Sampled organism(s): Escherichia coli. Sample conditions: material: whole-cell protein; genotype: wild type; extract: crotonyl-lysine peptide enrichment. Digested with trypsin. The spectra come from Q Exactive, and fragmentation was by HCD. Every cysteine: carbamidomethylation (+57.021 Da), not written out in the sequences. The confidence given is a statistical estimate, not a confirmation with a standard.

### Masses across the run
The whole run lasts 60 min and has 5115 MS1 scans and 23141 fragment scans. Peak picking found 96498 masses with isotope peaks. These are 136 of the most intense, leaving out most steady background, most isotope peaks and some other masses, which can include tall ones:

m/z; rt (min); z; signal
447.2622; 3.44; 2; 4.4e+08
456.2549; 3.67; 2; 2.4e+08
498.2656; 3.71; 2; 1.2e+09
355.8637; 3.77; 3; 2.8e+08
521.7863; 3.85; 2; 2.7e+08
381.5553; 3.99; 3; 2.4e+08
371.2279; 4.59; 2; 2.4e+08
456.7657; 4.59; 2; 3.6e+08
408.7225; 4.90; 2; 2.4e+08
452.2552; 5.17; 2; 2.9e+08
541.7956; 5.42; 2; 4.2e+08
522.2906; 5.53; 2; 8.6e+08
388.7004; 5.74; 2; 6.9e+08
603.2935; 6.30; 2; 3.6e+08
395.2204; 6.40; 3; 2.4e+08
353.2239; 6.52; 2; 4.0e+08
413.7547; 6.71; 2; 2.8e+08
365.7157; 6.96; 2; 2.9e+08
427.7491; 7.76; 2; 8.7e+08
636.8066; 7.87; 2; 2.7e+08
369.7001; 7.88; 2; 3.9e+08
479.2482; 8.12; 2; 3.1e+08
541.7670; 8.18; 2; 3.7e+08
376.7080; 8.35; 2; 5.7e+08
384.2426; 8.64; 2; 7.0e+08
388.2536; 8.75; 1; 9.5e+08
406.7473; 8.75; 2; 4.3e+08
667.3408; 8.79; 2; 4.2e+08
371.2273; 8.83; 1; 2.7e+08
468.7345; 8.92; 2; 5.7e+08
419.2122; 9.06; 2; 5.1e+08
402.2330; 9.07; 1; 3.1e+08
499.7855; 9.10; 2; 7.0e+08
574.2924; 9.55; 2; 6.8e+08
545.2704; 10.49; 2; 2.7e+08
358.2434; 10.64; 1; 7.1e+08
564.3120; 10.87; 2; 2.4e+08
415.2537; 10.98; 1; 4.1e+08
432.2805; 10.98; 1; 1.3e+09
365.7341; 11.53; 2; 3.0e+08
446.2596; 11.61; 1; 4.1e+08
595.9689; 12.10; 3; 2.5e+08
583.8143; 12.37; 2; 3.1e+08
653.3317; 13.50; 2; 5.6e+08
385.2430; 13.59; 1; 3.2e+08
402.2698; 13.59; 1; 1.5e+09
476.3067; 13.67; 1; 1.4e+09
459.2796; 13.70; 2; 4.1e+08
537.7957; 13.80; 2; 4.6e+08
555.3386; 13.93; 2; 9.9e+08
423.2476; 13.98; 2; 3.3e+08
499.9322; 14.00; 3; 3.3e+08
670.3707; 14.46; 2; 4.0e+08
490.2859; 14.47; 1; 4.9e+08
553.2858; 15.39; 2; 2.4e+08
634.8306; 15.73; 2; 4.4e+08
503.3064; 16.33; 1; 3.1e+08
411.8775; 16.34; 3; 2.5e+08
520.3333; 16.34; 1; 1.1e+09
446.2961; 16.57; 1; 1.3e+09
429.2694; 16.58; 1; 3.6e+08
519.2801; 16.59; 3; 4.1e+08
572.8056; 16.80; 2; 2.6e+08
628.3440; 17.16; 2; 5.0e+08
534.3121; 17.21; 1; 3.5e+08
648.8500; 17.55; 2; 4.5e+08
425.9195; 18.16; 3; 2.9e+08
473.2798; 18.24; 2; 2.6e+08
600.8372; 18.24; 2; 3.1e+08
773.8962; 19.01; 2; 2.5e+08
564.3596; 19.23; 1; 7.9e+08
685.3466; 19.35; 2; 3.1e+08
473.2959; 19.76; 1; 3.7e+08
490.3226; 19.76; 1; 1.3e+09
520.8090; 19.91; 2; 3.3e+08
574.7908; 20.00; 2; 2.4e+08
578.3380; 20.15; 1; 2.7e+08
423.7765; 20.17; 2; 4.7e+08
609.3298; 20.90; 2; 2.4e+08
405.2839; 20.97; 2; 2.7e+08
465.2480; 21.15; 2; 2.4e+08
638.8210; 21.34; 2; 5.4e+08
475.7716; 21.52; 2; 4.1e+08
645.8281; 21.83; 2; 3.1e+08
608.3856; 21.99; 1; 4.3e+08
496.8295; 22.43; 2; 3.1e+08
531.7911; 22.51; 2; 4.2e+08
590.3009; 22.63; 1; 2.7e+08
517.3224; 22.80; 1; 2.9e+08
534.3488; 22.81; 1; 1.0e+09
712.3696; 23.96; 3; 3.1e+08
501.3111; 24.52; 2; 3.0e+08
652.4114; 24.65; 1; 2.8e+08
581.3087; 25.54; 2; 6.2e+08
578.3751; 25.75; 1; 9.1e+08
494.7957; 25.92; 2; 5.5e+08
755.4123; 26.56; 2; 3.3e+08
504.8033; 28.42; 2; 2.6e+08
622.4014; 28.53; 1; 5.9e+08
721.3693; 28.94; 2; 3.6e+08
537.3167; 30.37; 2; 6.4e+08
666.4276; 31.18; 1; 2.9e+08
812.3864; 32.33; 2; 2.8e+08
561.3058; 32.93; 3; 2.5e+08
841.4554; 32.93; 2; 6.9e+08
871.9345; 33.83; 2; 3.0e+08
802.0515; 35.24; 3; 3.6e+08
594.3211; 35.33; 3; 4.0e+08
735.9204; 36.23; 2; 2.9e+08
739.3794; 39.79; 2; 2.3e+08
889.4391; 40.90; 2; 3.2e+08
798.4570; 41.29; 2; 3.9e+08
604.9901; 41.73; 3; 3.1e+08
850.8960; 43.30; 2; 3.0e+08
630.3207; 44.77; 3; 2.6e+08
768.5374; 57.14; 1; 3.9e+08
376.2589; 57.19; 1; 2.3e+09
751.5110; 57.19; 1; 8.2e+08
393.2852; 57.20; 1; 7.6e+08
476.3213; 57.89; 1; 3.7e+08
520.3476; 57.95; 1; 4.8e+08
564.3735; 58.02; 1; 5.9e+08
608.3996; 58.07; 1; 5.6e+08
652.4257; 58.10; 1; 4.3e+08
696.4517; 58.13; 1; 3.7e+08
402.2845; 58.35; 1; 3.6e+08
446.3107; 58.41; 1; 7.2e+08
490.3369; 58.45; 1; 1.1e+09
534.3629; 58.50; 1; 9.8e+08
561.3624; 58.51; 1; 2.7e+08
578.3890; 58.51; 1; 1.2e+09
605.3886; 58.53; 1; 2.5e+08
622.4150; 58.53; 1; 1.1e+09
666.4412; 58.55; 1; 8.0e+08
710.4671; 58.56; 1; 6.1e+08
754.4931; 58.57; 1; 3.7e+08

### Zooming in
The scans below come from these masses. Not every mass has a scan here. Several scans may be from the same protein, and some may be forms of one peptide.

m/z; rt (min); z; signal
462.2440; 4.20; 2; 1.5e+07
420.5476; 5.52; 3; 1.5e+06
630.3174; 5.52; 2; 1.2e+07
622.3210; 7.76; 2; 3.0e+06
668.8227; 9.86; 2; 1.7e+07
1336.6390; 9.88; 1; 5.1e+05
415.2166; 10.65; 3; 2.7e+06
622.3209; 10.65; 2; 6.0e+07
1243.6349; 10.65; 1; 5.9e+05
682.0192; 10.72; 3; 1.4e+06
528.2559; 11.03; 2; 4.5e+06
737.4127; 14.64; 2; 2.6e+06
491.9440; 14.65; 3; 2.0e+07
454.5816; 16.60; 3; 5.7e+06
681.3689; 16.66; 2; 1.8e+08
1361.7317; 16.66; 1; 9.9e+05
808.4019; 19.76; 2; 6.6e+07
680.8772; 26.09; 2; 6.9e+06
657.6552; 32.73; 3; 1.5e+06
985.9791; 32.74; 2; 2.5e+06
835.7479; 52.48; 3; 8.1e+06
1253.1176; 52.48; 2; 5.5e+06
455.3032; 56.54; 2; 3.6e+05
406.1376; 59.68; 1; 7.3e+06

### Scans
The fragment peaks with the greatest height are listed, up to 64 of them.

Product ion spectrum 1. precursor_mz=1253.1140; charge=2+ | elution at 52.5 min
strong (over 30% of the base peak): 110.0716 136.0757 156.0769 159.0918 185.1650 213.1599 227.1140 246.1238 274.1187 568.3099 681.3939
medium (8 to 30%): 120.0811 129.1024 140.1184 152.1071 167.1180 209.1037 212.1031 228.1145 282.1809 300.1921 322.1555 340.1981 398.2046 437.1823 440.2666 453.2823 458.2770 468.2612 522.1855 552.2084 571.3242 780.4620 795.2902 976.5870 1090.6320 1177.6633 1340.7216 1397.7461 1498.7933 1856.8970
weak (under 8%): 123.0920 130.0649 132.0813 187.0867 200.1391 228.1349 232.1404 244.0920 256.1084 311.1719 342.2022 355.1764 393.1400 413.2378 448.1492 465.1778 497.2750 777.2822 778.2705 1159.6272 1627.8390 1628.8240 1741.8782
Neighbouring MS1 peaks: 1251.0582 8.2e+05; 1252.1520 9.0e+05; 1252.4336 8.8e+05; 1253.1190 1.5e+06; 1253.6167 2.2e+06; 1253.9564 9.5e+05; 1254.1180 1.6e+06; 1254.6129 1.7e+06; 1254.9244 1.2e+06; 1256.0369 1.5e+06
Top candidate: LVSWYDNETGYSNK[Crotonyl]VLDLIAH, fairly high
Source protein: Glyceraldehyde-3-phosphate dehydrogenase A (gapA, P0A9B4)
Marked peaks: 110.0716 is imm. H, 136.0757 is imm. Y, 156.0769 is y1+, 159.0918 is imm. W, 185.1650 is a2+, 209.1037 is y2-H2O+, 213.1599 is b2+, 227.1140 is y2+, 228.1145 is y2+ isotope, 244.0920 is internal-NE, 246.1238 is internal-SW-CO, 256.1084 is internal-SW-H2O, 274.1187 is internal-SW, 282.1809 is b3-H2O+, 300.1921 is b3+, 311.1719 is internal-NK[Crotonyl], 340.1981 is y3+, 342.2022 is internal-LDL, 393.1400 is internal-YDN, 398.2046 is internal-SNK[Crotonyl], 413.2378 is internal-DLIA, 437.1823 is internal-SWY, 453.2823 is y4+, 465.1778 is internal-WYD, 468.2612 is b4-H2O+, 497.2750 is internal-SNK[Crotonyl]V, 522.1855 is internal-YDNE, 552.2084 is internal-SWYD, 568.3099 is y5+, 681.3939 is y6+, 780.4620 is y7+, 976.5870 is y8+, 1090.6320 is y9+, 1177.6633 is y10+, 1340.7216 is y11+, 1397.7461 is y12+, 1498.7933 is y13+, 1627.8390 is y14+, 1741.8782 is y15+, 1856.8970 is y16+

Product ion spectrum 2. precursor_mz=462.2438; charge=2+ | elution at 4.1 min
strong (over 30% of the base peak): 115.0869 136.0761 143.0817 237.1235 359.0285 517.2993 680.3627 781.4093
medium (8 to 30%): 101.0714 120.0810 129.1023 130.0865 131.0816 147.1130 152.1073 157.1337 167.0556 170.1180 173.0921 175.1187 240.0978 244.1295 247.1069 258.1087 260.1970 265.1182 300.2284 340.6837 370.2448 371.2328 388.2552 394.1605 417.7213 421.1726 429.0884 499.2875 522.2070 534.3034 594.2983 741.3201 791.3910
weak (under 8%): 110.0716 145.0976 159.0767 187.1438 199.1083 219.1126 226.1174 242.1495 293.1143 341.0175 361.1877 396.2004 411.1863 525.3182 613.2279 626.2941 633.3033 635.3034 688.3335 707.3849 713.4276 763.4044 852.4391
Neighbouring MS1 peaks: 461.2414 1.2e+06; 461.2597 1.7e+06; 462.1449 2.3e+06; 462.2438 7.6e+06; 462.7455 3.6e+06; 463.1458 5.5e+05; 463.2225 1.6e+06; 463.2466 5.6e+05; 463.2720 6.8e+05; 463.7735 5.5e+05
Top candidate: AATYEQIK, high
Source protein: Glyceraldehyde-3-phosphate dehydrogenase A (gapA, P0A9B4)
Marked peaks: 101.0714 is imm. Q, 115.0869 is a2+, 129.1023 is y1-H2O+, 130.0865 is y1-NH3+, 136.0761 is imm. Y, 143.0817 is b2+, 145.0976 is internal-AT-CO, 147.1130 is y1+, 173.0921 is internal-AT, 226.1174 is b3-H2O+, 237.1235 is internal-TY-CO, 240.0978 is internal-EQ-H2O, 242.1495 is internal-QI, 244.1295 is b3+, 247.1069 is internal-TY-H2O, 258.1087 is internal-EQ, 260.1970 is y2+, 265.1182 is internal-TY, 293.1143 is internal-YE, 340.6837 is y5++, 370.2448 is y3-H2O+, 371.2328 is y3-NH3+, 388.2552 is y3+, 394.1605 is internal-TYE, 417.7213 is y7-H2O++, 421.1726 is internal-YEQ, 499.2875 is y4-H2O+, 517.2993 is y4+, 680.3627 is y5+, 763.4044 is y6-H2O+, 781.4093 is y6+, 852.4391 is y7+

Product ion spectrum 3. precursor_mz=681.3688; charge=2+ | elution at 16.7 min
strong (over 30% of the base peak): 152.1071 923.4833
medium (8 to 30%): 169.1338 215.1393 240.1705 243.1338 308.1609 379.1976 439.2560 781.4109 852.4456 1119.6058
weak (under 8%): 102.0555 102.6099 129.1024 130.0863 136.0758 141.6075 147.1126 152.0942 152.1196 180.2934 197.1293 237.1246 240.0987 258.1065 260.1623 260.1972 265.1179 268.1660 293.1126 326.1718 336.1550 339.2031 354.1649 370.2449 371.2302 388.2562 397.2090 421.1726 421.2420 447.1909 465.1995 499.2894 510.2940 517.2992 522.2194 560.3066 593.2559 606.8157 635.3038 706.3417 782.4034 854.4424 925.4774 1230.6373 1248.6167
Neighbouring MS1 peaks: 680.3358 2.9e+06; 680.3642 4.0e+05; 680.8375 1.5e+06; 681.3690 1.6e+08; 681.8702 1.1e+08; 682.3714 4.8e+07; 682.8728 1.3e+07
Against scan 2, this peptide measures about 438.25 Da heavier. Shared peaks include that scan's y1+, y2+, y3+, y4+, y6+ and y7+.
Top candidate: LEK[Crotonyl]AATYEQIK, high
Source protein: Glyceraldehyde-3-phosphate dehydrogenase A (gapA, P0A9B4)
Marked peaks: 102.0555 is imm. E, 129.1024 is y1-H2O+, 130.0863 is y1-NH3+, 136.0758 is imm. Y, 147.1126 is y1+, 215.1393 is a2+, 237.1246 is internal-TY-CO, 240.0987 is internal-EQ-H2O, 240.1705 is internal-K[Crotonyl]A-CO, 243.1338 is b2+, 258.1065 is internal-EQ, 260.1972 is y2+, 265.1179 is internal-TY, 268.1660 is internal-K[Crotonyl]A, 293.1126 is internal-YE, 308.1609 is internal-EK[Crotonyl]-H2O, 326.1718 is internal-EK[Crotonyl], 336.1550 is internal-ATY, 339.2031 is internal-K[Crotonyl]AA, 370.2449 is y3-H2O+, 371.2302 is y3-NH3+, 379.1976 is internal-EK[Crotonyl]A-H2O, 388.2562 is y3+, 397.2090 is internal-EK[Crotonyl]A, 421.1726 is internal-YEQ, 421.2420 is b3-H2O+, 439.2560 is b3+, 465.1995 is internal-ATYE, 499.2894 is y4-H2O+, 510.2940 is b4+, 517.2992 is y4+, 522.2194 is internal-TYEQ, 560.3066 is y9++, 781.4109 is y6+, 852.4456 is y7+, 923.4833 is y8+, 1119.6058 is y9+, 1230.6373 is y10-H2O+

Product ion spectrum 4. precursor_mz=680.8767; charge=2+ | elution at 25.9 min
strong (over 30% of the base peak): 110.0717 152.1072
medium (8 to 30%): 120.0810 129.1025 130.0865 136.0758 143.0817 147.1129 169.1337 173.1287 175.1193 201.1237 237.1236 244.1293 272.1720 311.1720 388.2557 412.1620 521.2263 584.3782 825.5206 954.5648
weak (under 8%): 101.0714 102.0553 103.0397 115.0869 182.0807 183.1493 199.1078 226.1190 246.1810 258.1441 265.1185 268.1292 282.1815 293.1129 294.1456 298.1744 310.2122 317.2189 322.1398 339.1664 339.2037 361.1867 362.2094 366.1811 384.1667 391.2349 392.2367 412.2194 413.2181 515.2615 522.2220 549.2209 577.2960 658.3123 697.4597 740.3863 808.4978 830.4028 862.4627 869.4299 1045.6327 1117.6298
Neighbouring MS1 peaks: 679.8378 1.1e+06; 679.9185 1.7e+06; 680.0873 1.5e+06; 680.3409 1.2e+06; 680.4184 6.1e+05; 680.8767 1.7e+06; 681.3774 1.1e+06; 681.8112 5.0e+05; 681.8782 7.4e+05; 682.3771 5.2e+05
Against scan 2, this peptide measures about 437.27 Da heavier. Shared peaks include scan 2's b2+, b3+ and y1+. Moved by the same mass: scan 2's y2+ to 697.4597 (y6+ here), y3+ to 825.5206 (y7+ here), y4+ to 954.5648 (y8+ here), y5+ to 1117.6298 (y9+ here).
Top candidate: AATYEQIK[Crotonyl]AAVK, high
Source protein: Glyceraldehyde-3-phosphate dehydrogenase A (gapA, P0A9B4)
Marked peaks: 101.0714 is imm. Q, 102.0553 is imm. E, 115.0869 is a2+, 129.1025 is y1-H2O+, 130.0865 is y1-NH3+, 136.0758 is imm. Y, 143.0817 is b2+, 147.1129 is y1+, 226.1190 is b3-H2O+, 244.1293 is b3+, 246.1810 is y2+, 317.2189 is y3+, 339.2037 is internal-K[Crotonyl]AA, 388.2557 is y4+, 522.2220 is internal-TYEQ, 584.3782 is y5+, 697.4597 is y6+, 808.4978 is y7-NH3+, 825.5206 is y7+, 954.5648 is y8+, 1117.6298 is y9+

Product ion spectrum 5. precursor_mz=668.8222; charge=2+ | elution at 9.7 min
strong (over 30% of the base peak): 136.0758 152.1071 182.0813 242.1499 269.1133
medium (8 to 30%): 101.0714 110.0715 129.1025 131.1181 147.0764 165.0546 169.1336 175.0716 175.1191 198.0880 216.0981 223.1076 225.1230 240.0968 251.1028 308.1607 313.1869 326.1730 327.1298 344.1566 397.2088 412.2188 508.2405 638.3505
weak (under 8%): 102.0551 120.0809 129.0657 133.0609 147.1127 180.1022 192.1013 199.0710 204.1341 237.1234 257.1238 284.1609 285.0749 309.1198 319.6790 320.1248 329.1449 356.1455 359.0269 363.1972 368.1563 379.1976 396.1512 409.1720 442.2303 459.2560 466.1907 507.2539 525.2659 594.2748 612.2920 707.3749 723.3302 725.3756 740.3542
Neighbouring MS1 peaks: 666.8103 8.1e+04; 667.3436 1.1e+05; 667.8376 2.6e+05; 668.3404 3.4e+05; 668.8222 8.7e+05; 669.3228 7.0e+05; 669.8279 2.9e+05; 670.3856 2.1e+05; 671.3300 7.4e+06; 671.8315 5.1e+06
Top candidate: IQAEK[Crotonyl]SQQSSY, high
Source protein: Translational regulator CsrA (csrA, P69915)
Marked peaks: 101.0714 is imm. Q, 102.0551 is imm. E, 136.0758 is imm. Y, 182.0813 is y1+, 225.1230 is b2-NH3+, 242.1499 is b2+, 251.1028 is y2-H2O+, 269.1133 is y2+, 313.1869 is b3+, 319.6790 is b5++, 329.1449 is internal-QAE, 344.1566 is internal-SQQ, 356.1455 is y3+, 363.1972 is b6++, 379.1976 is internal-AEK[Crotonyl]-H2O, 397.2088 is internal-AEK[Crotonyl], 412.2188 is internal-K[Crotonyl]SQ, 442.2303 is b4+, 466.1907 is y4-H2O+, 525.2659 is internal-QAEK[Crotonyl], 638.3505 is b5+, 707.3749 is b6-H2O+

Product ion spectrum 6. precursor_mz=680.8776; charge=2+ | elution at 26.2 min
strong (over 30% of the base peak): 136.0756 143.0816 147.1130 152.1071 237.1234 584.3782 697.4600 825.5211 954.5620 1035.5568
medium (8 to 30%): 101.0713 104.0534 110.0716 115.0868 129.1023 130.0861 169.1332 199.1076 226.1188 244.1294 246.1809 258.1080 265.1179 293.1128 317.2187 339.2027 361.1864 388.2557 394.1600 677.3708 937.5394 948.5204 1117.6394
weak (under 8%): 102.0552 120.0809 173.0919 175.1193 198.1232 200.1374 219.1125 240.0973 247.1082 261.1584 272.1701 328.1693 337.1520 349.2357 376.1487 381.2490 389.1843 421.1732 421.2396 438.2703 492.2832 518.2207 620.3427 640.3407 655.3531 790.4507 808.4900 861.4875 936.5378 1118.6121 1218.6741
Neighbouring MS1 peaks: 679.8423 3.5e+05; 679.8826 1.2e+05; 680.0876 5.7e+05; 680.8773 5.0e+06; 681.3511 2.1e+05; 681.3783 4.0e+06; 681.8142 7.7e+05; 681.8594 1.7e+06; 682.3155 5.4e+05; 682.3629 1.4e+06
Same precursor as scan 4 and at about the same time. Recurring here: scan 4's y1+, y2+, y3+, y4+, y5+, y6+, y7+ and y8+.
Top candidate: AATYEQIK[Crotonyl]AAVK, high
Source protein: Glyceraldehyde-3-phosphate dehydrogenase A (gapA, P0A9B4)
Marked peaks: 101.0713 is imm. Q, 102.0552 is imm. E, 115.0868 is a2+, 129.1023 is y1-H2O+, 130.0861 is y1-NH3+, 136.0756 is imm. Y, 143.0816 is b2+, 147.1130 is y1+, 173.0919 is internal-AT, 226.1188 is b3-H2O+, 237.1234 is internal-TY-CO, 240.0973 is internal-EQ-H2O, 244.1294 is b3+, 246.1809 is y2+, 247.1082 is internal-TY-H2O, 258.1080 is internal-EQ, 265.1179 is internal-TY, 293.1128 is internal-YE, 317.2187 is y3+, 339.2027 is internal-K[Crotonyl]AA, 349.2357 is y6++, 376.1487 is internal-TYE-H2O, 381.2490 is internal-IK[Crotonyl]A, 388.2557 is y4+, 389.1843 is b4-H2O+, 394.1600 is internal-TYE, 421.1732 is internal-YEQ, 438.2703 is internal-QIK[Crotonyl], 518.2207 is b5-H2O+, 584.3782 is y5+, 697.4600 is y6+, 808.4900 is y7-NH3+, 825.5211 is y7+, 937.5394 is y8-NH3+, 954.5620 is y8+, 1218.6741 is y10+

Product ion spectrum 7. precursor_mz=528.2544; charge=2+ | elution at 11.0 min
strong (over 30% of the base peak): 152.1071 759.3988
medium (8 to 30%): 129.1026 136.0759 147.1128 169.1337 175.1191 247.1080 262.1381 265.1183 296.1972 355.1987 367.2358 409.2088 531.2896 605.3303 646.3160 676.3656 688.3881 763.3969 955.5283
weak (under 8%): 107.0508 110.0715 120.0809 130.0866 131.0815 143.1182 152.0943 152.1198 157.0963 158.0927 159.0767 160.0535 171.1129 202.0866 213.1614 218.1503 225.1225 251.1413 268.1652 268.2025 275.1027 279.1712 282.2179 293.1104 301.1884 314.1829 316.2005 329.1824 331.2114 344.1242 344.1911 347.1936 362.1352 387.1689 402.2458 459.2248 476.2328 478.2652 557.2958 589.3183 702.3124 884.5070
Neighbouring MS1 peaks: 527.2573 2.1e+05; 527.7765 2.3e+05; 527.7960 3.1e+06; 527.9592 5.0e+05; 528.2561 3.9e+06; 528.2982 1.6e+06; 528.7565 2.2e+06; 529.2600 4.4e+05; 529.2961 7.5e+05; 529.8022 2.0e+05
Top candidate: EYSAK[Crotonyl]FDK, high
Source protein: Histidinol dehydrogenase (hisD, Q8X8T3)
Marked peaks: 120.0809 is imm. F, 129.1026 is y1-H2O+, 130.0866 is y1-NH3+, 136.0759 is imm. Y, 147.1128 is y1+, 262.1381 is y2+, 265.1183 is a2+, 275.1027 is b2-H2O+, 293.1104 is b2+, 355.1987 is internal-SAK[Crotonyl], 362.1352 is b3-H2O+, 409.2088 is y3+, 459.2248 is internal-K[Crotonyl]FD, 605.3303 is y4+, 676.3656 is y5+, 763.3969 is y6+

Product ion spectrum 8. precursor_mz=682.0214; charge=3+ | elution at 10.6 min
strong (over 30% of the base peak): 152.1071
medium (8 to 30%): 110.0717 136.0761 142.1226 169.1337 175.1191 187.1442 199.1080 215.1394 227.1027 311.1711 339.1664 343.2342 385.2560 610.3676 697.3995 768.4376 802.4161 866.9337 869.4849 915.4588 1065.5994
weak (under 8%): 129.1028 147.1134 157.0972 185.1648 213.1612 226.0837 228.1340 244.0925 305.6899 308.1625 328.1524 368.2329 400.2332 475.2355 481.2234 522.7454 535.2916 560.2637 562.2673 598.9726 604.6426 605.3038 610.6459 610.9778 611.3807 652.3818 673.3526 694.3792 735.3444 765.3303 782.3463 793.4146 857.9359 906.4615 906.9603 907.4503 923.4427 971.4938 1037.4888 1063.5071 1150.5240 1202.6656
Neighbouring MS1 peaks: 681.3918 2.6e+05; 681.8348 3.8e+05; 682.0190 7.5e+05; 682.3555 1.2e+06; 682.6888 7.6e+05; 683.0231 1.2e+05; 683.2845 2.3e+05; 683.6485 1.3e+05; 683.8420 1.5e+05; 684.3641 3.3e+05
Top candidate: LTPETDANHK[Crotonyl]TASPQPIR, high
Source protein: Uncharacterized protein YdiE (ydiE, P0ACY0)
Marked peaks: 110.0717 is imm. H, 175.1191 is y1+, 187.1442 is a2+, 215.1394 is b2+, 305.6899 is y5++, 328.1524 is internal-TPE, 368.2329 is y3-NH3+, 385.2560 is y3+, 481.2234 is b9-H2O++, 610.3676 is y5+, 610.6459 is y16+++, 610.9778 is y16+++ isotope, 694.3792 is y12++, 697.3995 is y6+, 768.4376 is y7+, 793.4146 is y14-H2O++, 802.4161 is y14++, 857.9359 is y15-H2O++, 866.9337 is y15++, 869.4849 is y8+, 906.4615 is y16-H2O++, 906.9603 is y16-H2O++ isotope, 915.4588 is y16++, 1065.5994 is y9+, 1202.6656 is y10+

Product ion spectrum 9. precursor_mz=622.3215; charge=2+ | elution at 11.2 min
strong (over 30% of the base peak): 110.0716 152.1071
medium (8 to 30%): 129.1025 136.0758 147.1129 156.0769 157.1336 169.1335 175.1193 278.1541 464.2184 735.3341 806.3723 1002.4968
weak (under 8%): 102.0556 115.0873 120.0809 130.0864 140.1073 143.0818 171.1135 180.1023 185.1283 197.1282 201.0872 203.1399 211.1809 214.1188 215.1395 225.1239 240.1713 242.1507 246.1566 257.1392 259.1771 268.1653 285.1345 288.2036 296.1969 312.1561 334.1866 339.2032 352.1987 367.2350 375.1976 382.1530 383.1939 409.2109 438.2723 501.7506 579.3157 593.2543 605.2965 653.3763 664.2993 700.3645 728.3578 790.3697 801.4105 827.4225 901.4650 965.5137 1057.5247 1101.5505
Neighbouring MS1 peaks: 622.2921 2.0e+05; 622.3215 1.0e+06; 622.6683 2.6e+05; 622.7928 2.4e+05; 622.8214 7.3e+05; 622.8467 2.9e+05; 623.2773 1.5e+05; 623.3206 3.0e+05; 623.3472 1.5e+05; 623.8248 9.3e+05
Top candidate: AAVK[Crotonyl]AAAEGEMK, high
Source protein: Glyceraldehyde-3-phosphate dehydrogenase A (gapA, P0A9B4)
Marked peaks: 102.0556 is imm. E, 115.0873 is a2+, 129.1025 is y1-H2O+, 130.0864 is y1-NH3+, 143.0818 is b2+, 147.1129 is y1+, 214.1188 is internal-AAA, 242.1507 is b3+, 278.1541 is y2+, 339.2032 is internal-K[Crotonyl]AA, 367.2350 is internal-AVK[Crotonyl], 438.2723 is b4+, 464.2184 is y4+, 501.7506 is y9++, 664.2993 is y6+, 735.3341 is y7+, 806.3723 is y8+, 1002.4968 is y9+

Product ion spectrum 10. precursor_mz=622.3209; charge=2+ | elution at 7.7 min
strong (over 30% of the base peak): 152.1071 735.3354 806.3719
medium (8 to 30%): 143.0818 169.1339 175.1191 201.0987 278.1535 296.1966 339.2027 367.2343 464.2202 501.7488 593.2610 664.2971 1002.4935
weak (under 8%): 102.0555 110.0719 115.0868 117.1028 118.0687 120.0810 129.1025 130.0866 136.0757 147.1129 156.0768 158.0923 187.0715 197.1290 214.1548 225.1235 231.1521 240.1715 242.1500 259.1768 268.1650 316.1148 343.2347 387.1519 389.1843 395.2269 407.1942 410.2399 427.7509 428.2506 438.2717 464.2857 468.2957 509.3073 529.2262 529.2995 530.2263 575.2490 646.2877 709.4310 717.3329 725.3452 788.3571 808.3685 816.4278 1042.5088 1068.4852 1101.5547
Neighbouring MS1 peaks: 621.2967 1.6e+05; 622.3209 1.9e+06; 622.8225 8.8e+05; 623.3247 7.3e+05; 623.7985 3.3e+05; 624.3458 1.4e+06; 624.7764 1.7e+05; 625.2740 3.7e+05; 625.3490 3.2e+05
The same precursor as scan 9, but 4 min earlier. Recurring here: that scan's y1+, y2+, y4+, y6+, y7+, y8+, y9+ and y9++.
Top candidate: AAVK[Crotonyl]AAAEGEMK, high
Source protein: Glyceraldehyde-3-phosphate dehydrogenase A (gapA, P0A9B4)
Marked peaks: 102.0555 is imm. E, 115.0868 is a2+, 129.1025 is y1-H2O+, 130.0866 is y1-NH3+, 143.0818 is b2+, 147.1129 is y1+, 187.0715 is internal-EG, 214.1548 is a3+, 240.1715 is internal-K[Crotonyl]A-CO, 242.1500 is b3+, 268.1650 is internal-K[Crotonyl]A, 278.1535 is y2+, 296.1966 is internal-VK[Crotonyl], 316.1148 is internal-EGE, 339.2027 is internal-K[Crotonyl]AA, 367.2343 is internal-AVK[Crotonyl], 387.1519 is internal-AEGE, 389.1843 is y3-H2O+, 407.1942 is y3+, 410.2399 is internal-K[Crotonyl]AAA, 438.2717 is b4+, 464.2202 is y4+, 501.7488 is y9++, 509.3073 is b5+, 575.2490 is y5-H2O+, 593.2610 is y5+, 646.2877 is y6-H2O+, 664.2971 is y6+, 735.3354 is y7+, 788.3571 is y8-H2O+, 806.3719 is y8+, 1002.4935 is y9+, 1101.5547 is y10+

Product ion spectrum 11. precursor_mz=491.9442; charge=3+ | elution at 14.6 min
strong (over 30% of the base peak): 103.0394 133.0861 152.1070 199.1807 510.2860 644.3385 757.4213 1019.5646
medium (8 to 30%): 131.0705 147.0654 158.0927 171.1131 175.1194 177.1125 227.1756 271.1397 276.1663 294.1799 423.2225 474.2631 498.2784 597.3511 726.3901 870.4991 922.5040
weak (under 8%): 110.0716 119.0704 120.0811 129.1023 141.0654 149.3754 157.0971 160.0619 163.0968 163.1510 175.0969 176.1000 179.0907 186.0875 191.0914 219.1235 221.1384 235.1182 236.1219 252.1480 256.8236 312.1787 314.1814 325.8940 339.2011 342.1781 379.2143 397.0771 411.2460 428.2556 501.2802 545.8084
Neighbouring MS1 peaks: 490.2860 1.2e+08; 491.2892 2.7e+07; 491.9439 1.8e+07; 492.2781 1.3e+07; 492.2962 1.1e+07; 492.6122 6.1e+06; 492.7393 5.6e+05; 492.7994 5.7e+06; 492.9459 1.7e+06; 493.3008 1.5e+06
Top candidate: IGVNAPK[Crotonyl]EVSVHR, high
Source protein: Translational regulator CsrA (csrA, P69915)
Marked peaks: 110.0716 is imm. H, 158.0927 is y1-NH3+, 171.1131 is b2+, 175.1194 is y1+, 271.1397 is internal-GVN, 312.1787 is y2+, 342.1781 is internal-GVNA, 411.2460 is y3+, 423.2225 is internal-PK[Crotonyl]E, 498.2784 is y4+, 501.2802 is y8-H2O++, 510.2860 is y8++, 545.8084 is y9++, 597.3511 is y5+, 726.3901 is y6+, 922.5040 is y7+, 1019.5646 is y8+

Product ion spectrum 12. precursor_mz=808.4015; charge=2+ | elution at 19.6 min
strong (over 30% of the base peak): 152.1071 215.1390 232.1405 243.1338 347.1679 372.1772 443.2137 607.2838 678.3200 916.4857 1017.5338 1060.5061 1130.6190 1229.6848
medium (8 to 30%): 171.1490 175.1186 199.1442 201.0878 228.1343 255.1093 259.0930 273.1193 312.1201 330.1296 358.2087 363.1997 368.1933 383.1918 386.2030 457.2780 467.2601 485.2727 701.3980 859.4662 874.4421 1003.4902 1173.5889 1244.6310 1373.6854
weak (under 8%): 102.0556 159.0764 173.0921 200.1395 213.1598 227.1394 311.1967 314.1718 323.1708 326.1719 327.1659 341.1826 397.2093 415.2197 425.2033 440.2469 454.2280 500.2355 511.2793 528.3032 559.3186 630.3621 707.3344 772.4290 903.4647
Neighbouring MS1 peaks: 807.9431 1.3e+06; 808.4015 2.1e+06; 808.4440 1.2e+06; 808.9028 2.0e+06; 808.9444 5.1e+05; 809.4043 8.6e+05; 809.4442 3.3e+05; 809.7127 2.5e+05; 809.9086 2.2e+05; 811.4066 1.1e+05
Top candidate: no reliable match

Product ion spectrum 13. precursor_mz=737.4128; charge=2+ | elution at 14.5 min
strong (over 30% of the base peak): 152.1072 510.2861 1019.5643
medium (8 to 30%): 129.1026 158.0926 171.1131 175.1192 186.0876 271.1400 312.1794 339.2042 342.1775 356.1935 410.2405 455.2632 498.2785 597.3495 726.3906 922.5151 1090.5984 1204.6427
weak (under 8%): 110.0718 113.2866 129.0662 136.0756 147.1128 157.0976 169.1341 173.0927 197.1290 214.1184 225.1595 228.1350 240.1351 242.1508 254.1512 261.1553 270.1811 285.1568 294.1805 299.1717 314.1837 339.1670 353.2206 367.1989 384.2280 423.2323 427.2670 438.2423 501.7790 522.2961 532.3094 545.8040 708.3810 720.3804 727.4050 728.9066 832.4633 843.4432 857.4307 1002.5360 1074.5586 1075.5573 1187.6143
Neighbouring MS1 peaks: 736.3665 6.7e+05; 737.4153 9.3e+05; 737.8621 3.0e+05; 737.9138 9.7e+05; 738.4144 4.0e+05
The same neutral mass as scan 11, in a different charge state and at about the same time. The peaks in common include scan 11's y2+, y4+, y5+, y6+, y7+, y8+, y8++ and y9++.
Top candidate: IGVNAPK[Crotonyl]EVSVHR, high
Source protein: Translational regulator CsrA (csrA, P69915)
Marked peaks: 110.0718 is imm. H, 129.1026 is internal-GV-CO, 157.0976 is internal-GV, 158.0926 is y1-NH3+, 171.1131 is b2+, 175.1192 is y1+, 186.0876 is internal-NA, 214.1184 is internal-VN, 270.1811 is b3+, 271.1400 is internal-GVN, 285.1568 is internal-VNA, 294.1805 is internal-PK[Crotonyl], 312.1794 is y2+, 342.1775 is internal-GVNA, 367.1989 is b4-NH3+, 384.2280 is b4+, 423.2323 is internal-VSVH, 427.2670 is a5+, 455.2632 is b5+, 498.2785 is y4+, 501.7790 is y8-NH3++, 510.2861 is y8++, 522.2961 is internal-PK[Crotonyl]EV, 545.8040 is y9++, 597.3495 is y5+, 708.3810 is y6-H2O+, 726.3906 is y6+, 728.9066 is p-NH3++, 922.5151 is y7+, 1002.5360 is y8-NH3+, 1019.5643 is y8+, 1090.5984 is y9+, 1187.6143 is y10-NH3+, 1204.6427 is y10+

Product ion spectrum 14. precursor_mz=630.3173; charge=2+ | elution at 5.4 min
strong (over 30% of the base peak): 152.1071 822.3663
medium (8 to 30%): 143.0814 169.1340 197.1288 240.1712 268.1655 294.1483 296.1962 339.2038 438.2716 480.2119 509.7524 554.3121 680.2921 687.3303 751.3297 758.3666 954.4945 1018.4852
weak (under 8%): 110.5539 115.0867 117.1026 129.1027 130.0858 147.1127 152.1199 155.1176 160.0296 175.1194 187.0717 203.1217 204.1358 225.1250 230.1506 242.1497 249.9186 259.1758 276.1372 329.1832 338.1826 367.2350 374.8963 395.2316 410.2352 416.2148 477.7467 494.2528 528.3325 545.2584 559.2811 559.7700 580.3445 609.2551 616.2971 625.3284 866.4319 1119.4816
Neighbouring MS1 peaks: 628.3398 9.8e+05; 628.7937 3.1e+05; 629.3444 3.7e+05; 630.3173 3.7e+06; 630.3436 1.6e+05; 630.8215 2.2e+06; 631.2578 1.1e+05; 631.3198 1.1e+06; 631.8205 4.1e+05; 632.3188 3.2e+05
Against scan 9, the neutral mass is about 15.99 Da heavier. The peaks in common include scan 9's b2+, b3+, b4+ and y1+. Shifted by that mass: that scan's y2+ to 294.1483, y4+ to 480.2119, y6+ to 680.2921, y7+ to 751.3297, y8+ to 822.3663.
Top candidate: AAVK[Crotonyl]AAAEGEM[Oxidation]K, high
Source protein: Glyceraldehyde-3-phosphate dehydrogenase A (gapA, P0A9B4)
Marked peaks: 115.0867 is a2+, 129.1027 is y1-H2O+, 130.0858 is y1-NH3+, 143.0814 is b2+, 147.1127 is y1+, 230.1506 is y2-CH4SO+, 242.1497 is b3+, 276.1372 is y2-H2O+, 294.1483 is y2+, 339.2038 is internal-K[Crotonyl]AA, 367.2350 is internal-AVK[Crotonyl], 416.2148 is y4-CH4SO+, 438.2716 is b4+, 477.7467 is y9-CH4SO++, 480.2119 is y4+, 509.7524 is y9++, 545.2584 is y5-CH4SO+, 559.2811 is y10++, 580.3445 is b6+, 609.2551 is y5+, 616.2971 is y6-CH4SO+, 680.2921 is y6+, 687.3303 is y7-CH4SO+, 751.3297 is y7+, 758.3666 is y8-CH4SO+, 822.3663 is y8+, 954.4945 is y9-CH4SO+, 1018.4852 is y9+

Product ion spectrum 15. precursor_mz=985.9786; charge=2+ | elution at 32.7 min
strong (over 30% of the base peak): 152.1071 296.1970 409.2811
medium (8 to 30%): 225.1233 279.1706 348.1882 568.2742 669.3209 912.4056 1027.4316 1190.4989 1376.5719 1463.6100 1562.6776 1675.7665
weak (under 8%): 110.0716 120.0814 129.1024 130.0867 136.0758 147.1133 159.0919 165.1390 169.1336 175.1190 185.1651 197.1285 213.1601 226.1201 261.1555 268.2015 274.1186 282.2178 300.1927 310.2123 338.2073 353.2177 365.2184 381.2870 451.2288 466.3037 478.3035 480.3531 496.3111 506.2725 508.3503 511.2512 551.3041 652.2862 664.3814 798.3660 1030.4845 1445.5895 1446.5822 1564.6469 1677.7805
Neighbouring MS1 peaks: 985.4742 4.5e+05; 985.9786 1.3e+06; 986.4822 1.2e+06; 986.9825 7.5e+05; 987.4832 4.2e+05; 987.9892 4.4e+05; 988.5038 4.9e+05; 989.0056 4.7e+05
Top candidate: VK[Crotonyl]LVSWYDNETGYSNK, fairly high
Source protein: Glyceraldehyde-3-phosphate dehydrogenase A (gapA, P0A9B4)
Marked peaks: 129.1024 is y1-H2O+, 130.0867 is y1-NH3+, 136.0758 is imm. Y, 147.1133 is y1+, 159.0919 is imm. W, 185.1651 is internal-LV-CO, 213.1601 is internal-LV, 261.1555 is y2+, 268.2015 is a2+, 274.1186 is internal-SW, 279.1706 is b2-NH3+, 282.2178 is internal-K[Crotonyl]L-CO, 296.1970 is b2+, 300.1927 is internal-LVS, 310.2123 is internal-K[Crotonyl]L, 348.1882 is y3+, 381.2870 is a3+, 409.2811 is b3+, 480.3531 is a4+, 496.3111 is internal-K[Crotonyl]LVS, 508.3503 is b4+, 511.2512 is y4+, 568.2742 is y5+, 669.3209 is y6+, 798.3660 is y7+, 912.4056 is y8+, 1027.4316 is y9+, 1190.4989 is y10+, 1376.5719 is y11+, 1445.5895 is y12-H2O+, 1446.5822 is y12-NH3+, 1463.6100 is y12+, 1562.6776 is y13+, 1675.7665 is y14+

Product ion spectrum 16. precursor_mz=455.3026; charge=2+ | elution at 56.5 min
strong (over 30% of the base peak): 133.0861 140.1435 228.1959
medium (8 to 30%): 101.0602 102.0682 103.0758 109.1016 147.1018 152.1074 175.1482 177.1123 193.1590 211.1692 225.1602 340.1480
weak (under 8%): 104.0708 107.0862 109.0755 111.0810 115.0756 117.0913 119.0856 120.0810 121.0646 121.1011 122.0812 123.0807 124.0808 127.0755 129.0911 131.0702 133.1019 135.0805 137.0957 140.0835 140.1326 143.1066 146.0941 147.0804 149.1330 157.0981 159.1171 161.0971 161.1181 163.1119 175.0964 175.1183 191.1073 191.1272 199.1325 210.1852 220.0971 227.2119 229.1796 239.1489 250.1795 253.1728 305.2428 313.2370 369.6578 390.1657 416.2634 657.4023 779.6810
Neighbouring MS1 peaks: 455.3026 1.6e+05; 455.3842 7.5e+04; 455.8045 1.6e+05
Top candidate: unidentified

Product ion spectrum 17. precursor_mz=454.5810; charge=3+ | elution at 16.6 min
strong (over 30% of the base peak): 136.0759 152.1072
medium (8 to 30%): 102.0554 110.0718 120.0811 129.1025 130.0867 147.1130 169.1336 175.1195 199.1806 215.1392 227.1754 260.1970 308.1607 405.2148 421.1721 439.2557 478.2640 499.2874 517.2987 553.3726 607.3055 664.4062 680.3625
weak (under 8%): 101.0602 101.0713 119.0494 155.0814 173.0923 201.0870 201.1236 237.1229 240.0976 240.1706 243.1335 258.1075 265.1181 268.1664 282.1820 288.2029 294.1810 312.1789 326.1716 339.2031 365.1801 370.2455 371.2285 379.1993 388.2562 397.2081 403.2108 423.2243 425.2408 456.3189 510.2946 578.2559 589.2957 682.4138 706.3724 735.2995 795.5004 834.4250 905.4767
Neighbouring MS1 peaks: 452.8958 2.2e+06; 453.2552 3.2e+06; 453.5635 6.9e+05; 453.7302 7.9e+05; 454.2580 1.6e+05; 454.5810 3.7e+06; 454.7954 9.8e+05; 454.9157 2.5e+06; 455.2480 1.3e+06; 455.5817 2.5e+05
The same neutral mass as scan 3, at another charge and at about the same time. The peaks in common include scan 3's b2+, b3+, b4+, y1+, y2+, y3+ and y4+.
Top candidate: LEK[Crotonyl]AATYEQIK, high
Source protein: Glyceraldehyde-3-phosphate dehydrogenase A (gapA, P0A9B4)
Marked peaks: 101.0713 is imm. Q, 102.0554 is imm. E, 129.1025 is y1-H2O+, 130.0867 is y1-NH3+, 136.0759 is imm. Y, 147.1130 is y1+, 215.1392 is a2+, 243.1335 is b2+, 260.1970 is y2+, 339.2031 is internal-K[Crotonyl]AA, 370.2455 is y3-H2O+, 371.2285 is y3-NH3+, 379.1993 is internal-EK[Crotonyl]A-H2O, 388.2562 is y3+, 397.2081 is internal-EK[Crotonyl]A, 421.1721 is internal-YEQ, 423.2243 is b7++, 439.2557 is b3+, 499.2874 is y4-H2O+, 510.2946 is b4+, 517.2987 is y4+, 680.3625 is y5+, 905.4767 is y8-H2O+

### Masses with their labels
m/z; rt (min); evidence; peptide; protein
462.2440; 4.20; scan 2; AATYEQIK; gapA
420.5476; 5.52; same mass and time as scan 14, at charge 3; AAVK[Crotonyl]AAAEGEM[Oxidation]K; gapA
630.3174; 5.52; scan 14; AAVK[Crotonyl]AAAEGEM[Oxidation]K; gapA
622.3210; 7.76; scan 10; AAVK[Crotonyl]AAAEGEMK; gapA
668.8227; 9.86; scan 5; IQAEK[Crotonyl]SQQSSY; csrA
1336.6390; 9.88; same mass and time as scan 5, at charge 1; IQAEK[Crotonyl]SQQSSY; csrA
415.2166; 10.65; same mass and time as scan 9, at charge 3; AAVK[Crotonyl]AAAEGEMK; gapA
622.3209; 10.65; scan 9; AAVK[Crotonyl]AAAEGEMK; gapA
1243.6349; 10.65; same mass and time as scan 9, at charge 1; AAVK[Crotonyl]AAAEGEMK; gapA
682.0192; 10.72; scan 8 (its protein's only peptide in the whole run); LTPETDANHK[Crotonyl]TASPQPIR; ydiE (rests on one peptide)
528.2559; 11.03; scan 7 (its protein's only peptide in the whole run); EYSAK[Crotonyl]FDK; hisD (rests on one peptide)
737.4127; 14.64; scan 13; IGVNAPK[Crotonyl]EVSVHR; csrA
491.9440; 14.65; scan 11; IGVNAPK[Crotonyl]EVSVHR; csrA
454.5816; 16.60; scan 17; LEK[Crotonyl]AATYEQIK; gapA
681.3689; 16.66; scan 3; LEK[Crotonyl]AATYEQIK; gapA
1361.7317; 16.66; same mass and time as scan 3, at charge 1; LEK[Crotonyl]AATYEQIK; gapA
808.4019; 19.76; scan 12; unknown; -
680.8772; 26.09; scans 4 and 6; AATYEQIK[Crotonyl]AAVK; gapA
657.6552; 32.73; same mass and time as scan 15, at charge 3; VK[Crotonyl]LVSWYDNETGYSNK; gapA
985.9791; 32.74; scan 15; VK[Crotonyl]LVSWYDNETGYSNK; gapA
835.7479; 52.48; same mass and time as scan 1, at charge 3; LVSWYDNETGYSNK[Crotonyl]VLDLIAH; gapA
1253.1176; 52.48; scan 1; LVSWYDNETGYSNK[Crotonyl]VLDLIAH; gapA
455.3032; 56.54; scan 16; unknown; -
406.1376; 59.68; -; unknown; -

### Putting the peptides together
- Scans 1, 2, 3, 4, 6, 9, 10, 14, 15 and 17: 6 peptides of Glyceraldehyde-3-phosphate dehydrogenase A (gapA, P0A9B4). These scans cover residues 247-269 and 306-328 of its 331 residues.
- Scans 5, 11 and 13: 2 peptides of Translational regulator CsrA (csrA, P69915). These scans cover residues 32-44 and 51-61 of its 61 residues.